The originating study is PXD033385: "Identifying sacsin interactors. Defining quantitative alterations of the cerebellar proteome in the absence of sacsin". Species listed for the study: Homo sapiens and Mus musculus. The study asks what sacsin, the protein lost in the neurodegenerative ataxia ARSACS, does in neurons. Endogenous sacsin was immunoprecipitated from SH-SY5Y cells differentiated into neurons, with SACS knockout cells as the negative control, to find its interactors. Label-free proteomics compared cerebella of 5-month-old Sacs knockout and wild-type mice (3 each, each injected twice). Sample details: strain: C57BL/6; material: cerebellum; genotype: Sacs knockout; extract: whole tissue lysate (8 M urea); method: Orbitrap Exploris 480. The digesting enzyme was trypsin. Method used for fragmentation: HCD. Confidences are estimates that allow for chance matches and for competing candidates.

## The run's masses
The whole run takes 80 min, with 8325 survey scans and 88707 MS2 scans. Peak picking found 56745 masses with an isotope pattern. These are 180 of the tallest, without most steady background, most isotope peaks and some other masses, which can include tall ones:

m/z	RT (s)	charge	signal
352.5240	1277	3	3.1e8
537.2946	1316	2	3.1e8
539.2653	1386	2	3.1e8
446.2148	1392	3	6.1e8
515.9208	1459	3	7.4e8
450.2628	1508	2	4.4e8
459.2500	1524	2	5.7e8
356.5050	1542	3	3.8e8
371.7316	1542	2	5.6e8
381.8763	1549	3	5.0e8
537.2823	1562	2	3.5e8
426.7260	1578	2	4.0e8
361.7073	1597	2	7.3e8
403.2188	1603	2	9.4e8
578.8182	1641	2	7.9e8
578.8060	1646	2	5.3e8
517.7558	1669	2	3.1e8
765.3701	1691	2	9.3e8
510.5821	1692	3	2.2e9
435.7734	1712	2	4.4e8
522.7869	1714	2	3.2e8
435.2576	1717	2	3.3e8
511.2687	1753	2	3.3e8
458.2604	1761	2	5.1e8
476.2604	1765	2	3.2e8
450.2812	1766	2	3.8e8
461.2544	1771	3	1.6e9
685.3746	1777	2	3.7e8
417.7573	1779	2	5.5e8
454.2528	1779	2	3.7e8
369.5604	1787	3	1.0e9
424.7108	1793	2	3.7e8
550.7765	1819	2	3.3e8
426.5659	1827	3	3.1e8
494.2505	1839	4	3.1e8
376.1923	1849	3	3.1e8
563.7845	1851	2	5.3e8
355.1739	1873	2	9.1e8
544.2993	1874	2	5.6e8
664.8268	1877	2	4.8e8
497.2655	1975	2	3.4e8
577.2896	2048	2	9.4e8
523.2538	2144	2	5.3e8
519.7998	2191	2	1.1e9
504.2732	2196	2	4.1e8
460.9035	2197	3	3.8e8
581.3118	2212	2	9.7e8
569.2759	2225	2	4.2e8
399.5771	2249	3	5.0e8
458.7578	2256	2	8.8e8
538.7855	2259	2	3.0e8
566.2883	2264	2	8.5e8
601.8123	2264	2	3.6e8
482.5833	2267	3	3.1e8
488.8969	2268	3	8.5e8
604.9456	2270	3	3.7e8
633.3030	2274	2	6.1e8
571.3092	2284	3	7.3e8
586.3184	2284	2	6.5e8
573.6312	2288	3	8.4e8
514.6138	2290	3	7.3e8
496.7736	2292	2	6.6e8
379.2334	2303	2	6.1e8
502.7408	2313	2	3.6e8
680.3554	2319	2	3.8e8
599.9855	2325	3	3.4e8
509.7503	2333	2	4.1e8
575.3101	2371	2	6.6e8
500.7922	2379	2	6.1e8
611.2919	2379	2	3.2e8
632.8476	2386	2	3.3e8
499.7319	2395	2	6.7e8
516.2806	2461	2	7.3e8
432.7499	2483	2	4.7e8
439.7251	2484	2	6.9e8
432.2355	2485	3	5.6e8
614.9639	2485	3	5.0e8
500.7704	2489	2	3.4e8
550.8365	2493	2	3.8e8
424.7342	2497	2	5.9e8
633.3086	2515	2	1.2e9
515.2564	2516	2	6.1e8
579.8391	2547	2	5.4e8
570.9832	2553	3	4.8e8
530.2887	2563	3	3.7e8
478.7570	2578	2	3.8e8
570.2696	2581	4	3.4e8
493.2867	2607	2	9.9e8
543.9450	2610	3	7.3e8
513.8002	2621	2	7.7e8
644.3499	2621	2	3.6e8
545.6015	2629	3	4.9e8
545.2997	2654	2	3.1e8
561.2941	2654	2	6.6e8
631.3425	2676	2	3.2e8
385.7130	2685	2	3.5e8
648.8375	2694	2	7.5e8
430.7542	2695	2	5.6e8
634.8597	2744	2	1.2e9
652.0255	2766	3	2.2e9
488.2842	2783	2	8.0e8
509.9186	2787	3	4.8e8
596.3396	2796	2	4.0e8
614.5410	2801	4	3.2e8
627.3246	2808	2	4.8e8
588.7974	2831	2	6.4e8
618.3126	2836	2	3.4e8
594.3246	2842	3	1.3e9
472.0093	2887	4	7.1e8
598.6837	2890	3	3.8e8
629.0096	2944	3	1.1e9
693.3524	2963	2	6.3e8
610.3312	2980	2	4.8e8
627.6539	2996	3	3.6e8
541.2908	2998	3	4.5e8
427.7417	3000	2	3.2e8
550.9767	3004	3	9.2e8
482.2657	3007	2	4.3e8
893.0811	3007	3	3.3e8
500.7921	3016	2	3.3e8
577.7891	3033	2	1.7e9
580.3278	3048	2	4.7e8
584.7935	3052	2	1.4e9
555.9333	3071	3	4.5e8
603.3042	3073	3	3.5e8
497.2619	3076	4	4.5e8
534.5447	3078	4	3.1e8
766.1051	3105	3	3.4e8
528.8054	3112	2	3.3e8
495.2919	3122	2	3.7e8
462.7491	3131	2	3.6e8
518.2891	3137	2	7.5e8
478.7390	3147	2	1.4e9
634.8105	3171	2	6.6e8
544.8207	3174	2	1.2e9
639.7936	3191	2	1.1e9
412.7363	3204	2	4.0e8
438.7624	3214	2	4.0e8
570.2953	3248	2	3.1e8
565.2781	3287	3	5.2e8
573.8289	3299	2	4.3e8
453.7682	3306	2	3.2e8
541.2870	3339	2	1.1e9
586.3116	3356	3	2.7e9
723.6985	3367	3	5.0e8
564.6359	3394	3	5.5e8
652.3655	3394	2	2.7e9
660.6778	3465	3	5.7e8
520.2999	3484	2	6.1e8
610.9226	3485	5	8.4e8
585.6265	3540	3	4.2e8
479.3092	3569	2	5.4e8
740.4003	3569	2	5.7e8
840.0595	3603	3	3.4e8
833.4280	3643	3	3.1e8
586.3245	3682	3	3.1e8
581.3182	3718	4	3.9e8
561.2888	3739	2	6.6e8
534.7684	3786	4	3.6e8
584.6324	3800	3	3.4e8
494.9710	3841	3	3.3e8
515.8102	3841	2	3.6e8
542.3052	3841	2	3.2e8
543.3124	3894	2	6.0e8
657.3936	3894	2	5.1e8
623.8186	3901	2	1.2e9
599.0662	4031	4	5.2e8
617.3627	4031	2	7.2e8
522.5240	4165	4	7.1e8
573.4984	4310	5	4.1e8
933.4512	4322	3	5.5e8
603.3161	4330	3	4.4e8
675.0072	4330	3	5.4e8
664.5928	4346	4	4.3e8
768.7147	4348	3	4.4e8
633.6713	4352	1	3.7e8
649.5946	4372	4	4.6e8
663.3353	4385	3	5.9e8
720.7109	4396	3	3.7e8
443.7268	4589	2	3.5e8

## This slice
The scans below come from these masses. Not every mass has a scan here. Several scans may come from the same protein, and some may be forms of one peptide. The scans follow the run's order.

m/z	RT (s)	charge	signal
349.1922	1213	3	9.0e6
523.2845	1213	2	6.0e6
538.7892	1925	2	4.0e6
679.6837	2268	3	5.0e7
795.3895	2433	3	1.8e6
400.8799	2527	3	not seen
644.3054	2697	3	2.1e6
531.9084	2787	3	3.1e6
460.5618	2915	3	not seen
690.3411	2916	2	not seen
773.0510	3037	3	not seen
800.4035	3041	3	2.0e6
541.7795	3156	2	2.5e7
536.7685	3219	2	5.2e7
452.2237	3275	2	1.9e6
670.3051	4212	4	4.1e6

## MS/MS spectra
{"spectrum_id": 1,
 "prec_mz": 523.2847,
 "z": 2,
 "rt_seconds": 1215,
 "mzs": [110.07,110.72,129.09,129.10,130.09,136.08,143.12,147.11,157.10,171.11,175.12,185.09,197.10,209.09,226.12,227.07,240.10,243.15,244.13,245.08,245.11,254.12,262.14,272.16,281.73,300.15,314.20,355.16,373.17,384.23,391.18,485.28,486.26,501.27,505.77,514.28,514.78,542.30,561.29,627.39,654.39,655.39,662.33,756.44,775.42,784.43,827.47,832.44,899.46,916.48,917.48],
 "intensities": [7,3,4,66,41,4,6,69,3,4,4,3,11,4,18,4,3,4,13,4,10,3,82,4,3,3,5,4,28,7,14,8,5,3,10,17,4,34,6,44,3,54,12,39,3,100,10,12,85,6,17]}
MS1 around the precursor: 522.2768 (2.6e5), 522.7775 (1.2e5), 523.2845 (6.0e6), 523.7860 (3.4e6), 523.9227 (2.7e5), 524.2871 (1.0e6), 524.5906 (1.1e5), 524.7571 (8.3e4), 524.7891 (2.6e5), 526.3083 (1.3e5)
Peak assignments: 129.10 is y1-H2O | 130.09 is y1-NH3 | 143.12 is internal GI-CO | 147.11 is y1 | 171.11 is internal GI | 197.10 is b2-NH3 | 244.13 is y2-H2O | 245.11 is y2-NH3 | 254.12 is b3-NH3 | 262.14 is y2 | 300.15 is internal GIE | 373.17 is y3-H2O | 384.23 is b4 | 391.18 is y3 | 485.28 is b5 | 514.28 is prec-H2O²⁺ | 514.78 is prec-NH3²⁺ | 542.30 is b6 | 561.29 is y5 | 627.39 is a7 | 655.39 is b7 | 662.33 is y6 | 756.44 is a8 | 775.42 is y7 | 784.43 is b8 | 832.44 is y8 | 899.46 is b9
Candidate: GRGITGIEDK
Match confidence: secure

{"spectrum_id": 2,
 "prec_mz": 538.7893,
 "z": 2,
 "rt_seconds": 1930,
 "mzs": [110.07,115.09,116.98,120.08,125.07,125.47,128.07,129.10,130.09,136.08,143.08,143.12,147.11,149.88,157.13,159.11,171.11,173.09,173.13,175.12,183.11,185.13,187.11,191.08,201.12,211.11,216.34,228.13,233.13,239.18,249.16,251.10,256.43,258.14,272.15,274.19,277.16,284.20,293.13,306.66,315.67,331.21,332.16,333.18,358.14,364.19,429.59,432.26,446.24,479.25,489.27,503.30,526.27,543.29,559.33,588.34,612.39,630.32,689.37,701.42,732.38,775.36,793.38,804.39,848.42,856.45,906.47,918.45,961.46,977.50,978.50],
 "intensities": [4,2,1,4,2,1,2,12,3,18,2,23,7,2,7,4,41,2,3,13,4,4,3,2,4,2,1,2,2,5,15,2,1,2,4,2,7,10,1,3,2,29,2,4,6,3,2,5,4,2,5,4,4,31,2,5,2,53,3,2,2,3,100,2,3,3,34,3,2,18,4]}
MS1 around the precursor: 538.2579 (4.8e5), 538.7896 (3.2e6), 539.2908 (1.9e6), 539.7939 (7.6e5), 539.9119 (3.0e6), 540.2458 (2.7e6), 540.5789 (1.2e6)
Peak assignments: 136.08 is imm Y | 143.12 is a2 | 157.13 is internal AI-CO | 171.11 is b2 | 175.12 is y1 | 185.13 is internal AI | 249.16 is internal IY-CO | 251.10 is internal YS | 272.15 is y5²⁺ | 277.16 is internal IY | 284.20 is b3 | 306.66 is y6-H2O²⁺ | 315.67 is y6²⁺ | 331.21 is y3 | 364.19 is internal IYS | 446.24 is y4 | 526.27 is y5-NH3 | 543.29 is y5 | 630.32 is y6 | 793.38 is y7 | 906.47 is y8 | 977.50 is y9
Candidate: VAIYSPDGVR
Match confidence: secure

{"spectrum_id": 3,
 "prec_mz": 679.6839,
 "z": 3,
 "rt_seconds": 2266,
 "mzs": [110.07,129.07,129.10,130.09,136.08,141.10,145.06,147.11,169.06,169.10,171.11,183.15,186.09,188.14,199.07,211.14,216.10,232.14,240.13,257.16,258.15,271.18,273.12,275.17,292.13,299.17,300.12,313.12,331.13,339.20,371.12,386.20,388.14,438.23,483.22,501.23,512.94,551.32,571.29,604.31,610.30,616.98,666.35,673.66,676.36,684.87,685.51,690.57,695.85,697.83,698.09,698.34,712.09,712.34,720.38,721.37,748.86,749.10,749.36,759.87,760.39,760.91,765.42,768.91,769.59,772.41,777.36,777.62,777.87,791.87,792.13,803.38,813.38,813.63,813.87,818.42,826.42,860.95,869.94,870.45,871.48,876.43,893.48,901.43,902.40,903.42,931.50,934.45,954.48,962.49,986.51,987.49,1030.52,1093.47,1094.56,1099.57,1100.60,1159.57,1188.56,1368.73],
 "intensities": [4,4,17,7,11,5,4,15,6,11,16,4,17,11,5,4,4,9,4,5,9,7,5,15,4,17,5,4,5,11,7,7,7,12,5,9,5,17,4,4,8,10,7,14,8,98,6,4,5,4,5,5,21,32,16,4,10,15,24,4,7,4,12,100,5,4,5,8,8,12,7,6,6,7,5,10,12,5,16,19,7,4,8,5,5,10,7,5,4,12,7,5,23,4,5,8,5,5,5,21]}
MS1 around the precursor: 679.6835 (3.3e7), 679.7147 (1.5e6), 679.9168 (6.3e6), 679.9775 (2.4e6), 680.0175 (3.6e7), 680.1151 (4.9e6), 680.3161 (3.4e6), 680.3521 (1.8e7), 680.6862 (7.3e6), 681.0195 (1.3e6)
Peak assignments: 110.07 is imm H | 129.10 is y1-H2O | 130.09 is y1-NH3 | 136.08 is imm Y | 141.10 is internal PA-CO | 147.11 is y1 | 169.10 is internal PA | 171.11 is b2 | 183.15 is internal PL-CO | 186.09 is internal GQ | 211.14 is internal PL | 216.10 is internal QS | 257.16 is y2-H2O | 258.15 is y2-NH3 | 271.18 is a3 | 273.12 is internal GQS | 275.17 is y2 | 292.13 is internal YQ | 299.17 is b3 | 300.12 is internal SDP | 339.20 is internal PLQ | 386.20 is b4 | 388.14 is internal GQSD | 438.23 is y3 | 483.22 is b5-H2O | 501.23 is b5 | 551.32 is y4 | 571.29 is y9-NH3²⁺ | 666.35 is y5 | 676.36 is y11-NH3²⁺ | 684.87 is y11²⁺ | 720.38 is y12²⁺ | 749.36 is b8-NH3 | 760.39 is y13-NH3²⁺ | 765.42 is y6 | 768.91 is y13²⁺ | 826.42 is y14²⁺ | 860.95 is y15-H2O²⁺ | 869.94 is y15²⁺ | 870.45 is y15²⁺ 13C | 893.48 is y7 | 962.49 is y17²⁺ | 1030.52 is y8 | 1368.73 is y11
Candidate: LGQSDPAPLQHQVDIYQK
Match confidence: secure

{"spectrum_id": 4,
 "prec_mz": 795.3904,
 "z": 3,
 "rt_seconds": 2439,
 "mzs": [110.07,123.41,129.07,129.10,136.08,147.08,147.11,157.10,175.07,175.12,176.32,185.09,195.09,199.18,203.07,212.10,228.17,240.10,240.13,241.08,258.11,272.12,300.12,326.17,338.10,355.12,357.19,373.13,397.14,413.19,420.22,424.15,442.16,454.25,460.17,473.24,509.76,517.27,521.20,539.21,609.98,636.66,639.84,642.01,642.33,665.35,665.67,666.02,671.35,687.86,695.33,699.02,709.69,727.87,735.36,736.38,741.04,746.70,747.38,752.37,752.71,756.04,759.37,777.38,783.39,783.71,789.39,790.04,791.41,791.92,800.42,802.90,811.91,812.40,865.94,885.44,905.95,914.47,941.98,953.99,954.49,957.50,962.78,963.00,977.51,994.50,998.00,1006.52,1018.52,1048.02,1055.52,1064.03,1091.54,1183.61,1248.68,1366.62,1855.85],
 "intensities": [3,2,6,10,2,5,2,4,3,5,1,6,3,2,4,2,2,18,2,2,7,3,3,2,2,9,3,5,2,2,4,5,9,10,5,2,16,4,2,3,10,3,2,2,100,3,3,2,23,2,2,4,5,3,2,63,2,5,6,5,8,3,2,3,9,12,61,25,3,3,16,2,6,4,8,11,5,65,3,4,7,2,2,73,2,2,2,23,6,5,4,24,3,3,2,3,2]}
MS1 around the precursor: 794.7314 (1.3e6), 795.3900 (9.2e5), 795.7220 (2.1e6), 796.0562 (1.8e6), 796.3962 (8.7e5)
Peak assignments: 129.07 is internal GA | 157.10 is internal SP-CO | 175.07 is internal DS-CO | 175.12 is y1 | 185.09 is internal SP | 203.07 is internal DS | 240.10 is b2-H2O | 241.08 is b2-NH3 | 258.11 is b2 | 300.12 is internal DSP | 355.12 is b3-H2O | 357.19 is internal PMK | 373.13 is b3 | 420.22 is y4 | 442.16 is b4-H2O | 454.25 is internal PPMK | 460.17 is b4 | 509.76 is y9²⁺ | 539.21 is b5-H2O | 671.35 is y19³⁺ | 687.86 is y13²⁺ | 709.69 is y20³⁺ | 727.87 is y14-NH3²⁺ | 736.38 is y14²⁺ | 752.37 is y21³⁺ | 752.71 is y21³⁺ 13C | 789.39 is prec-H2O³⁺ | 791.92 is y15-NH3²⁺ | 800.42 is y15²⁺ | 865.94 is y16²⁺ | 905.95 is y17-NH3²⁺ | 914.47 is y17²⁺ | 953.99 is y18-H2O²⁺ | 954.49 is y18-NH3²⁺ | 963.00 is y18²⁺ | 998.00 is y19-NH3²⁺ | 1006.52 is y19²⁺ | 1018.52 is y9 | 1055.52 is y20-NH3²⁺ | 1064.03 is y20²⁺ | 1366.62 is b13
Candidate: EQDSPPMKPGALDAIREETGSR
Match confidence: secure

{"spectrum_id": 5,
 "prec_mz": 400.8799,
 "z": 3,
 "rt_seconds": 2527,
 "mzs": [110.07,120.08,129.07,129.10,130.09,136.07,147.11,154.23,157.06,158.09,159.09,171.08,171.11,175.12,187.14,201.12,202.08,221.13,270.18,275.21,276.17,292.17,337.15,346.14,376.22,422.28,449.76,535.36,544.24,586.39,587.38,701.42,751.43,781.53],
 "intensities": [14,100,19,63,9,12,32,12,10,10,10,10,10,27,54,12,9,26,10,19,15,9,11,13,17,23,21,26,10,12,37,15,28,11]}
Peak assignments: 120.08 is imm F | 129.10 is y1-H2O | 130.09 is y1-NH3 | 147.11 is y1 | 202.08 is b2 | 275.21 is y2 | 376.22 is y6²⁺ | 422.28 is y3 | 449.76 is y7²⁺ | 535.36 is y4 | 751.43 is y6
Candidate: NSTFSELFKK
Match confidence: uncertain
Also possible: NSTFSEIFKK - uncertain
These differ only by I and L, which have the same mass.

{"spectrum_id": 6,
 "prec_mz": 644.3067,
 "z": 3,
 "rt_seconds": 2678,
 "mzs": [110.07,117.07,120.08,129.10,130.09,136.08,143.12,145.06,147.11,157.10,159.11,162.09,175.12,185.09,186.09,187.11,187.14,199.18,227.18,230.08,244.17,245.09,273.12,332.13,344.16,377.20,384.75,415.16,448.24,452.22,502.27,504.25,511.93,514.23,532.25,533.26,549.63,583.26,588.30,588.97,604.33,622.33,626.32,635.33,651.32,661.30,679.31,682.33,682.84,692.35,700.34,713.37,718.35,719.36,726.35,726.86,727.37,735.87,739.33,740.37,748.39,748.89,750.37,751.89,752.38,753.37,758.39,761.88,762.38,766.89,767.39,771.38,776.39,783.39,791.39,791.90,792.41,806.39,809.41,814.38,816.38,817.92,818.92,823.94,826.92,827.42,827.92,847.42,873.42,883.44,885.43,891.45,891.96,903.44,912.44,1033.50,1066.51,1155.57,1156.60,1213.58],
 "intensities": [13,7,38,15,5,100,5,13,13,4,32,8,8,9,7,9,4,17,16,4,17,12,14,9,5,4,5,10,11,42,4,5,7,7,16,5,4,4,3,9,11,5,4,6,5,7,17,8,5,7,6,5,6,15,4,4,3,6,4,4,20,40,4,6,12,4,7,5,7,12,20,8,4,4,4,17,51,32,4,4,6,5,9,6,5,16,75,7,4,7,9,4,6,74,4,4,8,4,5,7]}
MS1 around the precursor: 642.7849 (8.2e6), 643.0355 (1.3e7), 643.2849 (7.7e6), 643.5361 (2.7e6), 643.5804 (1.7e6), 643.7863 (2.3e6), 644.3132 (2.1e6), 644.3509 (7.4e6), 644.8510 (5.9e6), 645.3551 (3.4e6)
Peak assignments: 120.08 is imm F | 129.10 is y1-H2O | 130.09 is y1-NH3 | 136.08 is imm Y | 147.11 is y1 | 159.11 is a2 | 187.11 is b2 | 332.13 is internal PM(+15.99)S | 377.20 is y3 | 448.24 is y4 | 452.22 is y9²⁺ | 532.25 is internal PM(+15.99)STV | 604.33 is y6 | 679.31 is internal PM(+15.99)STVF | 700.34 is b7-H2O | 718.35 is b7 | 719.36 is y7 | 806.39 is y8 | 847.42 is b8-H2O | 885.43 is y9-H2O | 903.44 is y9 | 1066.51 is y10 | 1213.58 is y11
Candidate: SVPM(+15.99)STVFYPSDGVATEK
Match confidence: secure

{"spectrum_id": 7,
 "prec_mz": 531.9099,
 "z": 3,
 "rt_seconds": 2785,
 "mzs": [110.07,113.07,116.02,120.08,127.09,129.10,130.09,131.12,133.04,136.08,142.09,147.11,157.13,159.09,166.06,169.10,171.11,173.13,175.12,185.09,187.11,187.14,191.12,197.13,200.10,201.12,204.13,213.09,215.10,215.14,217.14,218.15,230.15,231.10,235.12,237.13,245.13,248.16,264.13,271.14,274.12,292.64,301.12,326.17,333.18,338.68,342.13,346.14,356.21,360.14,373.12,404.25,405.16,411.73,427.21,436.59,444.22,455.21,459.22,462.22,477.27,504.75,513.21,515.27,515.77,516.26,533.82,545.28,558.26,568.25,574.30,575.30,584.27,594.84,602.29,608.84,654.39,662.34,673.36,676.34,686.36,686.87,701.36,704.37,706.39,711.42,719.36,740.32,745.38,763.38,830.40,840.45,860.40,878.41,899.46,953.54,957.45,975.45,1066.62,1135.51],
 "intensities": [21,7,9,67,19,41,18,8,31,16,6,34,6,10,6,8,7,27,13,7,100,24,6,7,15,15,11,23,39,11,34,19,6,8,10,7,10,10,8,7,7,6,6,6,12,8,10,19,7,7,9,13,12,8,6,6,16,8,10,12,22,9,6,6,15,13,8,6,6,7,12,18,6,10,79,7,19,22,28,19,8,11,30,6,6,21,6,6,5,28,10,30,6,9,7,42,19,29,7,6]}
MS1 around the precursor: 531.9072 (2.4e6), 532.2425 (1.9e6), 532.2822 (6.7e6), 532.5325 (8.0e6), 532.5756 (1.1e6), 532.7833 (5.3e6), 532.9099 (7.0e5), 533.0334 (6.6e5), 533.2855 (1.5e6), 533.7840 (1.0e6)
Peak assignments: 129.10 is y1-H2O | 130.09 is y1-NH3 | 133.04 is imm C(cam) | 147.11 is y1 | 187.11 is a2 | 201.12 is y2-NH3 | 215.10 is b2 | 218.15 is y2 | 333.18 is y3 | 346.14 is b3 | 373.12 is internal C(+57.02)PD | 405.16 is internal MIC(+57.02) | 444.22 is y4-H2O | 459.22 is b4 | 462.22 is y4 | 568.25 is y10²⁺ | 575.30 is y5 | 662.34 is y6 | 745.38 is y7-H2O | 763.38 is y7 | 860.40 is y8-H2O | 878.41 is y8 | 957.45 is y9-H2O | 975.45 is y9 | 1135.51 is y10
Candidate: DVMIC(+57.02)PDTSLEDAK
Match confidence: secure
Probable second peptide in the scan: RTGETGVEETILEGHLGVTK, charge 4, m/z 532.28; its peaks: 248.16 is y2 | 404.25 is y4 | 602.29 is b6 | 701.36 is b7 | 711.42 is y7 | 830.40 is b8 | 840.45 is y8 | 953.54 is y9 | 1066.62 is y10

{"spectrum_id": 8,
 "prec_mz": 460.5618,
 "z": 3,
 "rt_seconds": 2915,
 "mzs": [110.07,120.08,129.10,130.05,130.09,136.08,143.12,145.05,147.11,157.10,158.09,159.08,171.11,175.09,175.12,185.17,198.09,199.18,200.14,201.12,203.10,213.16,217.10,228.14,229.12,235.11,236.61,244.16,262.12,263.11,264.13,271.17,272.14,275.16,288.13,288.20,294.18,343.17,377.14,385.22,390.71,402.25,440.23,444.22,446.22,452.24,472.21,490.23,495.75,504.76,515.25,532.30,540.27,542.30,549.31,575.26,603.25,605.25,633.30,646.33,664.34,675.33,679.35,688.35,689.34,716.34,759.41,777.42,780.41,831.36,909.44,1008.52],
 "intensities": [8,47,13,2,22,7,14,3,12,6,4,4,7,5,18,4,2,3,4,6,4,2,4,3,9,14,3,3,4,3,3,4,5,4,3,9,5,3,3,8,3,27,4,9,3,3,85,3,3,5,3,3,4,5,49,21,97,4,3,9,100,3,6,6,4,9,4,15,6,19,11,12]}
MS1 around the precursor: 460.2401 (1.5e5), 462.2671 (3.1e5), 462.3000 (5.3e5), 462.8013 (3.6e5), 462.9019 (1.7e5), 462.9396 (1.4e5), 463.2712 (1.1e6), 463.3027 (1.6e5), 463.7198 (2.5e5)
Peak assignments: 120.08 is imm F | 158.09 is y1-NH3 | 175.12 is y1 | 200.14 is internal NI-CO | 201.12 is internal ID-CO | 228.14 is internal NI | 229.12 is internal ID | 236.61 is b4²⁺ | 262.12 is internal FN | 271.17 is y2-NH3 | 272.14 is b2 | 275.16 is y4²⁺ | 288.20 is y2 | 343.17 is b3 | 377.14 is internal DFN | 385.22 is y3-NH3 | 402.25 is y3 | 444.22 is a4 | 446.22 is y7-NH3²⁺ | 472.21 is b4 | 490.23 is internal IDFN | 549.31 is y4 | 575.26 is a5 | 603.25 is b5 | 646.33 is y5-H2O | 664.34 is y5 | 716.34 is b6 | 759.41 is y6-H2O | 777.42 is y6 | 831.36 is b7
Candidate: DRAEMIDFNIR
Match confidence: secure

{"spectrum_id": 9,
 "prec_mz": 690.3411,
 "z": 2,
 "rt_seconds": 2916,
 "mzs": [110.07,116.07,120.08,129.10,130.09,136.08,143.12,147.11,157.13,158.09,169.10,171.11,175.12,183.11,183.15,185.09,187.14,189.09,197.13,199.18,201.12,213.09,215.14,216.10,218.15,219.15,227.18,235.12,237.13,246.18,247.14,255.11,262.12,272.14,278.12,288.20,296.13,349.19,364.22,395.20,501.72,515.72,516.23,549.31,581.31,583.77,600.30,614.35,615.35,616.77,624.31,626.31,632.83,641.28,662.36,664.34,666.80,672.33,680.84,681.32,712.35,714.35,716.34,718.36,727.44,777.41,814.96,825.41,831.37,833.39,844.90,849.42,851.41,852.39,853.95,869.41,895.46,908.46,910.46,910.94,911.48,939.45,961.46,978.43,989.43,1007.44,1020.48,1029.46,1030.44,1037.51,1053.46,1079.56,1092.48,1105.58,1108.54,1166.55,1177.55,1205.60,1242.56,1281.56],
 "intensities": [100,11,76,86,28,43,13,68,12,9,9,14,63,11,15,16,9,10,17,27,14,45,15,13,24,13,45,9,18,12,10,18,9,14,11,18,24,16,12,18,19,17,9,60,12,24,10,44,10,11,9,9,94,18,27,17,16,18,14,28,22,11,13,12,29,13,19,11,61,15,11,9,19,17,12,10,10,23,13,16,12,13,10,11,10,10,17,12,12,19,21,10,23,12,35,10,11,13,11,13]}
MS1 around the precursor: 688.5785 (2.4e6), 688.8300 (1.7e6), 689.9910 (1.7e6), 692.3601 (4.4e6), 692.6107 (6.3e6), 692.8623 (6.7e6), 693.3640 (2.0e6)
Same neutral mass as scan 8, in a different charge state and at about the same time. Shared peaks include that scan's b2, b6, b7, y1, y2, y4 and y5.
Peak assignments: 120.08 is imm F | 158.09 is y1-NH3 | 175.12 is y1 | 255.11 is b2-NH3 | 272.14 is b2 | 288.20 is y2 | 549.31 is y4 | 624.31 is y10-NH3²⁺ | 632.83 is y10²⁺ | 664.34 is y5 | 716.34 is b6 | 831.37 is b7 | 908.46 is y7 | 978.43 is b8 | 1020.48 is y8-NH3 | 1037.51 is y8 | 1092.48 is b9 | 1108.54 is y9
Candidate: DRAEMIDFNIR
Match confidence: secure

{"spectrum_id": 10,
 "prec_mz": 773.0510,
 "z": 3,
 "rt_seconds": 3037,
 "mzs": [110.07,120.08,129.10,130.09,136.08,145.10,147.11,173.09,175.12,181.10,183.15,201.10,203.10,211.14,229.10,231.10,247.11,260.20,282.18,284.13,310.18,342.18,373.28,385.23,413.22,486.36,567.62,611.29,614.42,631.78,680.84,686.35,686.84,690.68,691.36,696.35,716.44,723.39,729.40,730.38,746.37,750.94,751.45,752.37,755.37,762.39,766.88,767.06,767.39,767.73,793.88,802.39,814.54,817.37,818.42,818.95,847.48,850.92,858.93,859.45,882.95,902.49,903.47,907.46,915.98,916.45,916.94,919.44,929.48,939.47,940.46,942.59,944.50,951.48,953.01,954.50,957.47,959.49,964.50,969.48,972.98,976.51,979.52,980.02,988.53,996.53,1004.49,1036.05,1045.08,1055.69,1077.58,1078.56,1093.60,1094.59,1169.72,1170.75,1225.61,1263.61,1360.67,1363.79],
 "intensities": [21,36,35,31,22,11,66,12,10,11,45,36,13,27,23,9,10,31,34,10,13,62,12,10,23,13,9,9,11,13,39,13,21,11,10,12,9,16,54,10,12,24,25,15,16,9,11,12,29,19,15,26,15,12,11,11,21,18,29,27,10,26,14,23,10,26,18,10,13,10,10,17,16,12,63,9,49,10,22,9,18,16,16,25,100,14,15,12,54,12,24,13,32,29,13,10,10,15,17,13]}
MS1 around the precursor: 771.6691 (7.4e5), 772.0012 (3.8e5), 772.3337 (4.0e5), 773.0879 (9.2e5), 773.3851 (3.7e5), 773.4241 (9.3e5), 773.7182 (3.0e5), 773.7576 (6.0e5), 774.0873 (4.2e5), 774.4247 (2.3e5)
Peak assignments: 175.12 is y1 | 680.84 is y12²⁺ | 686.35 is b6 | 716.44 is y6 | 755.37 is b7-H2O | 767.06 is prec-H2O³⁺ | 767.39 is prec-NH3³⁺ | 847.48 is y7 | 929.48 is a9 | 939.47 is b9-H2O | 940.46 is b9-NH3 | 957.47 is b9 | 959.49 is y8-NH3 | 976.51 is y8 | 1077.58 is y9 | 1263.61 is y11 | 1360.67 is y12
Candidate: SRQSLNSPSPGETEMDLLVTR
Match confidence: probable

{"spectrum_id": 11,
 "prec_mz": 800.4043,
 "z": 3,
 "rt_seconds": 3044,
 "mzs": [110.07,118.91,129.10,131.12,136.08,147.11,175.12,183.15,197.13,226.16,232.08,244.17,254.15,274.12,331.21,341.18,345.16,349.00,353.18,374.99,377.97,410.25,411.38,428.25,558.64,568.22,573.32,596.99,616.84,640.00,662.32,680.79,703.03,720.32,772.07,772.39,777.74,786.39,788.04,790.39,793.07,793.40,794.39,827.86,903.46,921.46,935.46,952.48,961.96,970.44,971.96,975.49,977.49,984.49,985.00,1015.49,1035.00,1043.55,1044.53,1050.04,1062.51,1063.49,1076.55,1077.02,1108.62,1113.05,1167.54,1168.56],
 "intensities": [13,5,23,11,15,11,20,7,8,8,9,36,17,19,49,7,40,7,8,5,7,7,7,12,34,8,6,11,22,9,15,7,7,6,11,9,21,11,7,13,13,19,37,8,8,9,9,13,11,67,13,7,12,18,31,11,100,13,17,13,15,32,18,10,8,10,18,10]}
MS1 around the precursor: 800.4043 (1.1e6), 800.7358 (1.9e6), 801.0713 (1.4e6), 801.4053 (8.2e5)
Against scan 2, this peptide measures about 1322.63 Da heavier. The peaks in common include that scan's y1, y3, y7 and y9.
Peak assignments: 136.08 is imm Y | 175.12 is y1 | 197.13 is a2 | 331.21 is y3 | 353.18 is b3 | 616.84 is y11²⁺ | 662.32 is b11²⁺ | 793.40 is y7 | 794.39 is prec-H2O³⁺ | 977.49 is y9 | 1015.49 is y18-NH3²⁺ | 1035.00 is b18²⁺ | 1063.49 is b19²⁺ | 1113.05 is b20²⁺ | 1167.54 is b10
Candidate: (-17.03)-QLQEEDRGIDRVAIYSPDGVR
Match confidence: probable

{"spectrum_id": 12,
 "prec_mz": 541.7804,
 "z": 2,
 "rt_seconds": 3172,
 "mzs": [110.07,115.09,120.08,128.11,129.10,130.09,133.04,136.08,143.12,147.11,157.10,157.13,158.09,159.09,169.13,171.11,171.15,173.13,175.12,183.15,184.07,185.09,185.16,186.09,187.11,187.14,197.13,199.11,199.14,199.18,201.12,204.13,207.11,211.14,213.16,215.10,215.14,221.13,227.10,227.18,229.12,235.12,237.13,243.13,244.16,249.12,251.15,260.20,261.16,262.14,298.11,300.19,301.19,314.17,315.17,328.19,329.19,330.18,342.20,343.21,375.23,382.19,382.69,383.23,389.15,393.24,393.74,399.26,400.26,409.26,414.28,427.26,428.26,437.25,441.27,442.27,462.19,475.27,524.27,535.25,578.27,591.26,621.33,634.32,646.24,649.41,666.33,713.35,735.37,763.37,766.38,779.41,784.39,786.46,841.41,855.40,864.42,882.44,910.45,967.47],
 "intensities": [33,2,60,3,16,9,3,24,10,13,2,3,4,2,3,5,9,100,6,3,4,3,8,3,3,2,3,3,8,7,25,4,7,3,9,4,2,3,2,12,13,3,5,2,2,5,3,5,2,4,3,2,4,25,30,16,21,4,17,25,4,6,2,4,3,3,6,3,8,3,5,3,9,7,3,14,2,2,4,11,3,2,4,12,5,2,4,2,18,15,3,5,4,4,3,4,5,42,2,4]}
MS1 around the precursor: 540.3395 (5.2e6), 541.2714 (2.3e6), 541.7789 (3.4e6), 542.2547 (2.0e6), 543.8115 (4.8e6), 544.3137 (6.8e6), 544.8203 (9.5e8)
Peak assignments: 120.08 is imm F | 129.10 is y1-H2O | 130.09 is y1-NH3 | 133.04 is imm C(cam) | 147.11 is y1 | 173.13 is a2 | 201.12 is b2 | 262.14 is y2 | 330.18 is b3-H2O | 375.23 is y3 | 389.15 is internal C(+57.02)LD | 535.25 is y4 | 634.32 is y5 | 735.37 is y6 | 864.42 is y7-H2O | 882.44 is y7
Candidate: SIFTVC(+57.02)LDK
Match confidence: secure

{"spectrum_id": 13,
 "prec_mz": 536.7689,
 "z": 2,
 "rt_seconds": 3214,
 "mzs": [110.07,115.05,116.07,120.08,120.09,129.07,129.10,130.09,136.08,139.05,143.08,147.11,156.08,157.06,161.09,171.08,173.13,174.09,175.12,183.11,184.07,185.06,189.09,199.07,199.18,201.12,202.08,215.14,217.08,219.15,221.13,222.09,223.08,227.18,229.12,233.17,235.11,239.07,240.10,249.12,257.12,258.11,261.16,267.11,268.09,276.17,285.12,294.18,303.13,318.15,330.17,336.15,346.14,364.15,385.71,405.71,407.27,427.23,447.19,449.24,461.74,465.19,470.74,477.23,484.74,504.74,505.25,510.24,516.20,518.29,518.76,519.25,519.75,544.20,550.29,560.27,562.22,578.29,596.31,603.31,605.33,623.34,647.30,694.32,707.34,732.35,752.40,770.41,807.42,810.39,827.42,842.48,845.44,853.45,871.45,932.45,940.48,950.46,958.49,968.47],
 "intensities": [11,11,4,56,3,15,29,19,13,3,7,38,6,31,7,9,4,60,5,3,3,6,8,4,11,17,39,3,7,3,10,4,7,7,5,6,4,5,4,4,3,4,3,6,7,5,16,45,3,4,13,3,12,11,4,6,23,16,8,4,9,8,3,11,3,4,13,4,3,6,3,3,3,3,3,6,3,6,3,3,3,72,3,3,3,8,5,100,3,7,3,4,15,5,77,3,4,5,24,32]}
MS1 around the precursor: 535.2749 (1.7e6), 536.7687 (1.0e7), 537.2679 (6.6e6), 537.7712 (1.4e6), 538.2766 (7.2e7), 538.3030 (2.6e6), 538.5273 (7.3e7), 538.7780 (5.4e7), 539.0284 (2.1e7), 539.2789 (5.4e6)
Peak assignments: 120.08 is imm F | 129.10 is y1-H2O | 130.09 is y1-NH3 | 147.11 is y1 | 161.09 is internal ST-CO | 171.08 is internal ST-H2O | 174.09 is a2 | 184.07 is b2-H2O | 185.06 is b2-NH3 | 189.09 is internal ST | 202.08 is b2 | 221.13 is internal TF-CO | 233.17 is internal LF-CO | 235.11 is internal FS | 249.12 is internal TF | 261.16 is internal LF | 276.17 is y2-H2O | 285.12 is b3-H2O | 294.18 is y2 | 303.13 is b3 | 318.15 is internal STF-H2O | 330.17 is internal SEL | 336.15 is internal STF | 346.14 is internal FSE-H2O | 364.15 is internal FSE | 385.71 is y6²⁺ | 407.27 is y3 | 427.23 is y7-H2O²⁺ | 465.19 is internal TFSE | 470.74 is y8-H2O²⁺ | 477.23 is internal FSEL | 518.29 is y4-H2O | 605.33 is y5-H2O | 623.34 is y5 | 752.40 is y6-H2O | 770.41 is y6 | 853.45 is y7-H2O | 871.45 is y7 | 940.48 is y8-H2O | 958.49 is y8
Candidate: NSTFSELFK
Match confidence: uncertain
Also possible: NSTFSEIFK - uncertain
These differ only by I and L, which have the same mass.

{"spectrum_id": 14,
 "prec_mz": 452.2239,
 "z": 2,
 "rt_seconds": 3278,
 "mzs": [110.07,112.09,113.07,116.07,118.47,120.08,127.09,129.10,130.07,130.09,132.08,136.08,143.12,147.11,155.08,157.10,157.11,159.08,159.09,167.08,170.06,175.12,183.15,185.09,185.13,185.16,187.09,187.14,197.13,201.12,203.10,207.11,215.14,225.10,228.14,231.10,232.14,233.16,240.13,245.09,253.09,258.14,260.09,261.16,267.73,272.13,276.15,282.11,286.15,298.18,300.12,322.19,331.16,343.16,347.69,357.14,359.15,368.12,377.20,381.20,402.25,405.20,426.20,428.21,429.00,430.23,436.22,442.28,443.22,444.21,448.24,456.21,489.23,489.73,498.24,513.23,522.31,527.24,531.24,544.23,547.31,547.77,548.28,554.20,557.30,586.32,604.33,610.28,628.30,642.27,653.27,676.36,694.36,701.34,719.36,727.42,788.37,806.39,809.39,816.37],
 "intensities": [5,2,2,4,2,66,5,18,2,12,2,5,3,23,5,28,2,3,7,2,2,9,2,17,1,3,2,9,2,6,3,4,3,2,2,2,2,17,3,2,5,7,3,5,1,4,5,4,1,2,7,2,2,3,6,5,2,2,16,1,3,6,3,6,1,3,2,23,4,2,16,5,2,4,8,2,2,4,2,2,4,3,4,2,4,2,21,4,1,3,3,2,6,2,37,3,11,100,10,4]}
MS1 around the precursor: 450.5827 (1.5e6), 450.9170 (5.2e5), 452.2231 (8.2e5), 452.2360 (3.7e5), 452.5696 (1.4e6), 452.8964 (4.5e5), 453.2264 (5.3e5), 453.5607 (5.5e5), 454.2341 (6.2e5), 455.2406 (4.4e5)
Compared with scan 6, this peptide measures about 1027.47 Da lighter. Recurring here: that scan's y1, y3, y4, y6, y7 and y8.
Peak assignments: 129.10 is y1-H2O | 130.09 is y1-NH3 | 147.11 is y1 | 157.10 is a2 | 167.08 is b2-H2O | 185.09 is b2 | 203.10 is internal TE-CO | 228.14 is internal GVA | 231.10 is internal TE | 258.14 is y2-H2O | 260.09 is internal SDG | 272.13 is a3 | 276.15 is y2 | 282.11 is b3-H2O | 300.12 is b3 | 343.16 is internal DGVA | 357.14 is b4 | 377.20 is y3 | 428.21 is a5 | 430.23 is y4-H2O | 443.22 is prec-H2O²⁺ | 448.24 is y4 | 456.21 is b5 | 527.24 is b6 | 547.31 is y5 | 586.32 is y6-H2O | 604.33 is y6 | 610.28 is b7-H2O | 628.30 is b7 | 701.34 is y7-H2O | 719.36 is y7 | 788.37 is y8-H2O | 806.39 is y8
Candidate: PSDGVATEK
Match confidence: secure

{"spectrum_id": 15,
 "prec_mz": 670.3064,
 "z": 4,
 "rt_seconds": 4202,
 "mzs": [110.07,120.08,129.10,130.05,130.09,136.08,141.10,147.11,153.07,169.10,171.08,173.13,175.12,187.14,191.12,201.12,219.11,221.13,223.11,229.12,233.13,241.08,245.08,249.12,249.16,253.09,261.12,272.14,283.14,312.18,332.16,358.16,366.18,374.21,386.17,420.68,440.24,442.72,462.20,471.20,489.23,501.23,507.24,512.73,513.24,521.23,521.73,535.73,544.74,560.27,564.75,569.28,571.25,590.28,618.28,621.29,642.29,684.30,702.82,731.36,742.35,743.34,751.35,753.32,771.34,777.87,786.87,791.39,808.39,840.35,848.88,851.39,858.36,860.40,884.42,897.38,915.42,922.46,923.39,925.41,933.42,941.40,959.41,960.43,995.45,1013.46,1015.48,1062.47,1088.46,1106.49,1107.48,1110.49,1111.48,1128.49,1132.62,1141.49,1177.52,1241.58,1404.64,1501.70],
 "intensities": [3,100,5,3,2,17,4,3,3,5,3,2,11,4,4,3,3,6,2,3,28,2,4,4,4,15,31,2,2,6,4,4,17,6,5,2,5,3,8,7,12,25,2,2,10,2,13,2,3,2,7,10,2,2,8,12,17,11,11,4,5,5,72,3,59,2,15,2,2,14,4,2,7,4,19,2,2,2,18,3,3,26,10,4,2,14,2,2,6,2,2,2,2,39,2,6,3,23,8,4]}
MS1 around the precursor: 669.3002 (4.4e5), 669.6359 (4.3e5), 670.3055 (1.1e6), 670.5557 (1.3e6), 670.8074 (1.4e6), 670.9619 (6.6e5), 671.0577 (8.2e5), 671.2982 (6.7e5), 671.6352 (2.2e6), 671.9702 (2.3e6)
Peak assignments: 110.07 is imm H | 120.08 is imm F | 136.08 is imm Y | 141.10 is internal AP-CO | 169.10 is internal AP | 173.13 is internal LS-CO | 175.12 is y1 | 191.12 is internal FA-CO | 201.12 is internal LS | 219.11 is internal FA | 221.13 is internal TF-CO | 229.12 is internal ID | 233.13 is internal PY-CO | 245.08 is internal DE | 249.12 is internal TF | 253.09 is b2 | 261.12 is internal PY | 312.18 is y2 | 332.16 is internal APY | 358.16 is internal IDE | 366.18 is b3 | 374.21 is internal PYI | 386.17 is b6²⁺ | 420.68 is b7-H2O²⁺ | 440.24 is y3 | 442.72 is y7²⁺ | 471.20 is b8-H2O²⁺ | 489.23 is internal PYID | 501.23 is y12³⁺ | 507.24 is y8²⁺ | 513.24 is b4 | 544.74 is b9-H2O²⁺ | 564.75 is y9²⁺ | 569.28 is y4 | 618.28 is internal PYIDE | 621.29 is y10²⁺ | 642.29 is b5 | 684.30 is y5 | 702.82 is y11²⁺ | 731.36 is internal PYIDEL | 742.35 is y12-H2O²⁺ | 743.34 is a6 | 751.35 is y12²⁺ | 753.32 is b6-H2O | 771.34 is b6 | 777.87 is y13-H2O²⁺ | 786.87 is y13²⁺ | 840.35 is b7-H2O | 858.36 is b7 | 860.40 is y14²⁺ | 884.42 is y7 | 941.40 is b8-H2O | 959.41 is b8 | 995.45 is y8-H2O | 1013.46 is y8 | 1088.46 is b9-H2O | 1110.49 is y9-H2O | 1128.49 is y9 | 1177.52 is b10 | 1241.58 is y10 | 1404.64 is y11 | 1501.70 is y12
Candidate: DHLFEESTFAPYIDELSDEQHR
Match confidence: secure

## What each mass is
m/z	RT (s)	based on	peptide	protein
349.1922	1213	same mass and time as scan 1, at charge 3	GRGITGIEDK	Tkt
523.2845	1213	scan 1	GRGITGIEDK	Tkt
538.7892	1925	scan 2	VAIYSPDGVR	Mcu
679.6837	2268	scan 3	LGQSDPAPLQHQVDIYQK	Tkt
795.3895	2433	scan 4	EQDSPPMKPGALDAIREETGSR	Rtn1
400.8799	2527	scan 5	NSTFSELFKK (I or L uncertain)	Tkt
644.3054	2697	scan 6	SVPM(+15.99)STVFYPSDGVATEK	Tkt
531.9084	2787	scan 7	DVMIC(+57.02)PDTSLEDAK	Park7
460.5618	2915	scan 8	DRAEMIDFNIR	Jam2
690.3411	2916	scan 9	DRAEMIDFNIR	Jam2
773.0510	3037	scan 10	SRQSLNSPSPGETEMDLLVTR	RIKEN cDNA D430041D05 gene (A0A2R8VKG2)
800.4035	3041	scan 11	(-17.03)-QLQEEDRGIDRVAIYSPDGVR	Mcu
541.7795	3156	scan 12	SIFTVC(+57.02)LDK	Crat
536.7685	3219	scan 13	NSTFSELFK (I or L uncertain)	Tkt
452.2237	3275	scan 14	PSDGVATEK	Tkt
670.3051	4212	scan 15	DHLFEESTFAPYIDELSDEQHR	Rtn1

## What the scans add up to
- Scans 1, 3, 5, 6, 13 and 14: 6 peptides of Transketolase (Tkt, P40142). These scans cover residues 187-204, 245-254, 344-353 and 439-456 of its 623 residues.
- Scans 2 and 11: 2 peptides of Calcium uniporter protein, mitochondrial (Mcu, Q3UMR5). These scans cover residues 113-133 of its 350 residues.
- Scans 4 and 15: 2 peptides of Reticulon-1 (Rtn1, Q8K0T0). These scans cover residues 252-273 and 484-505 of its 780 residues.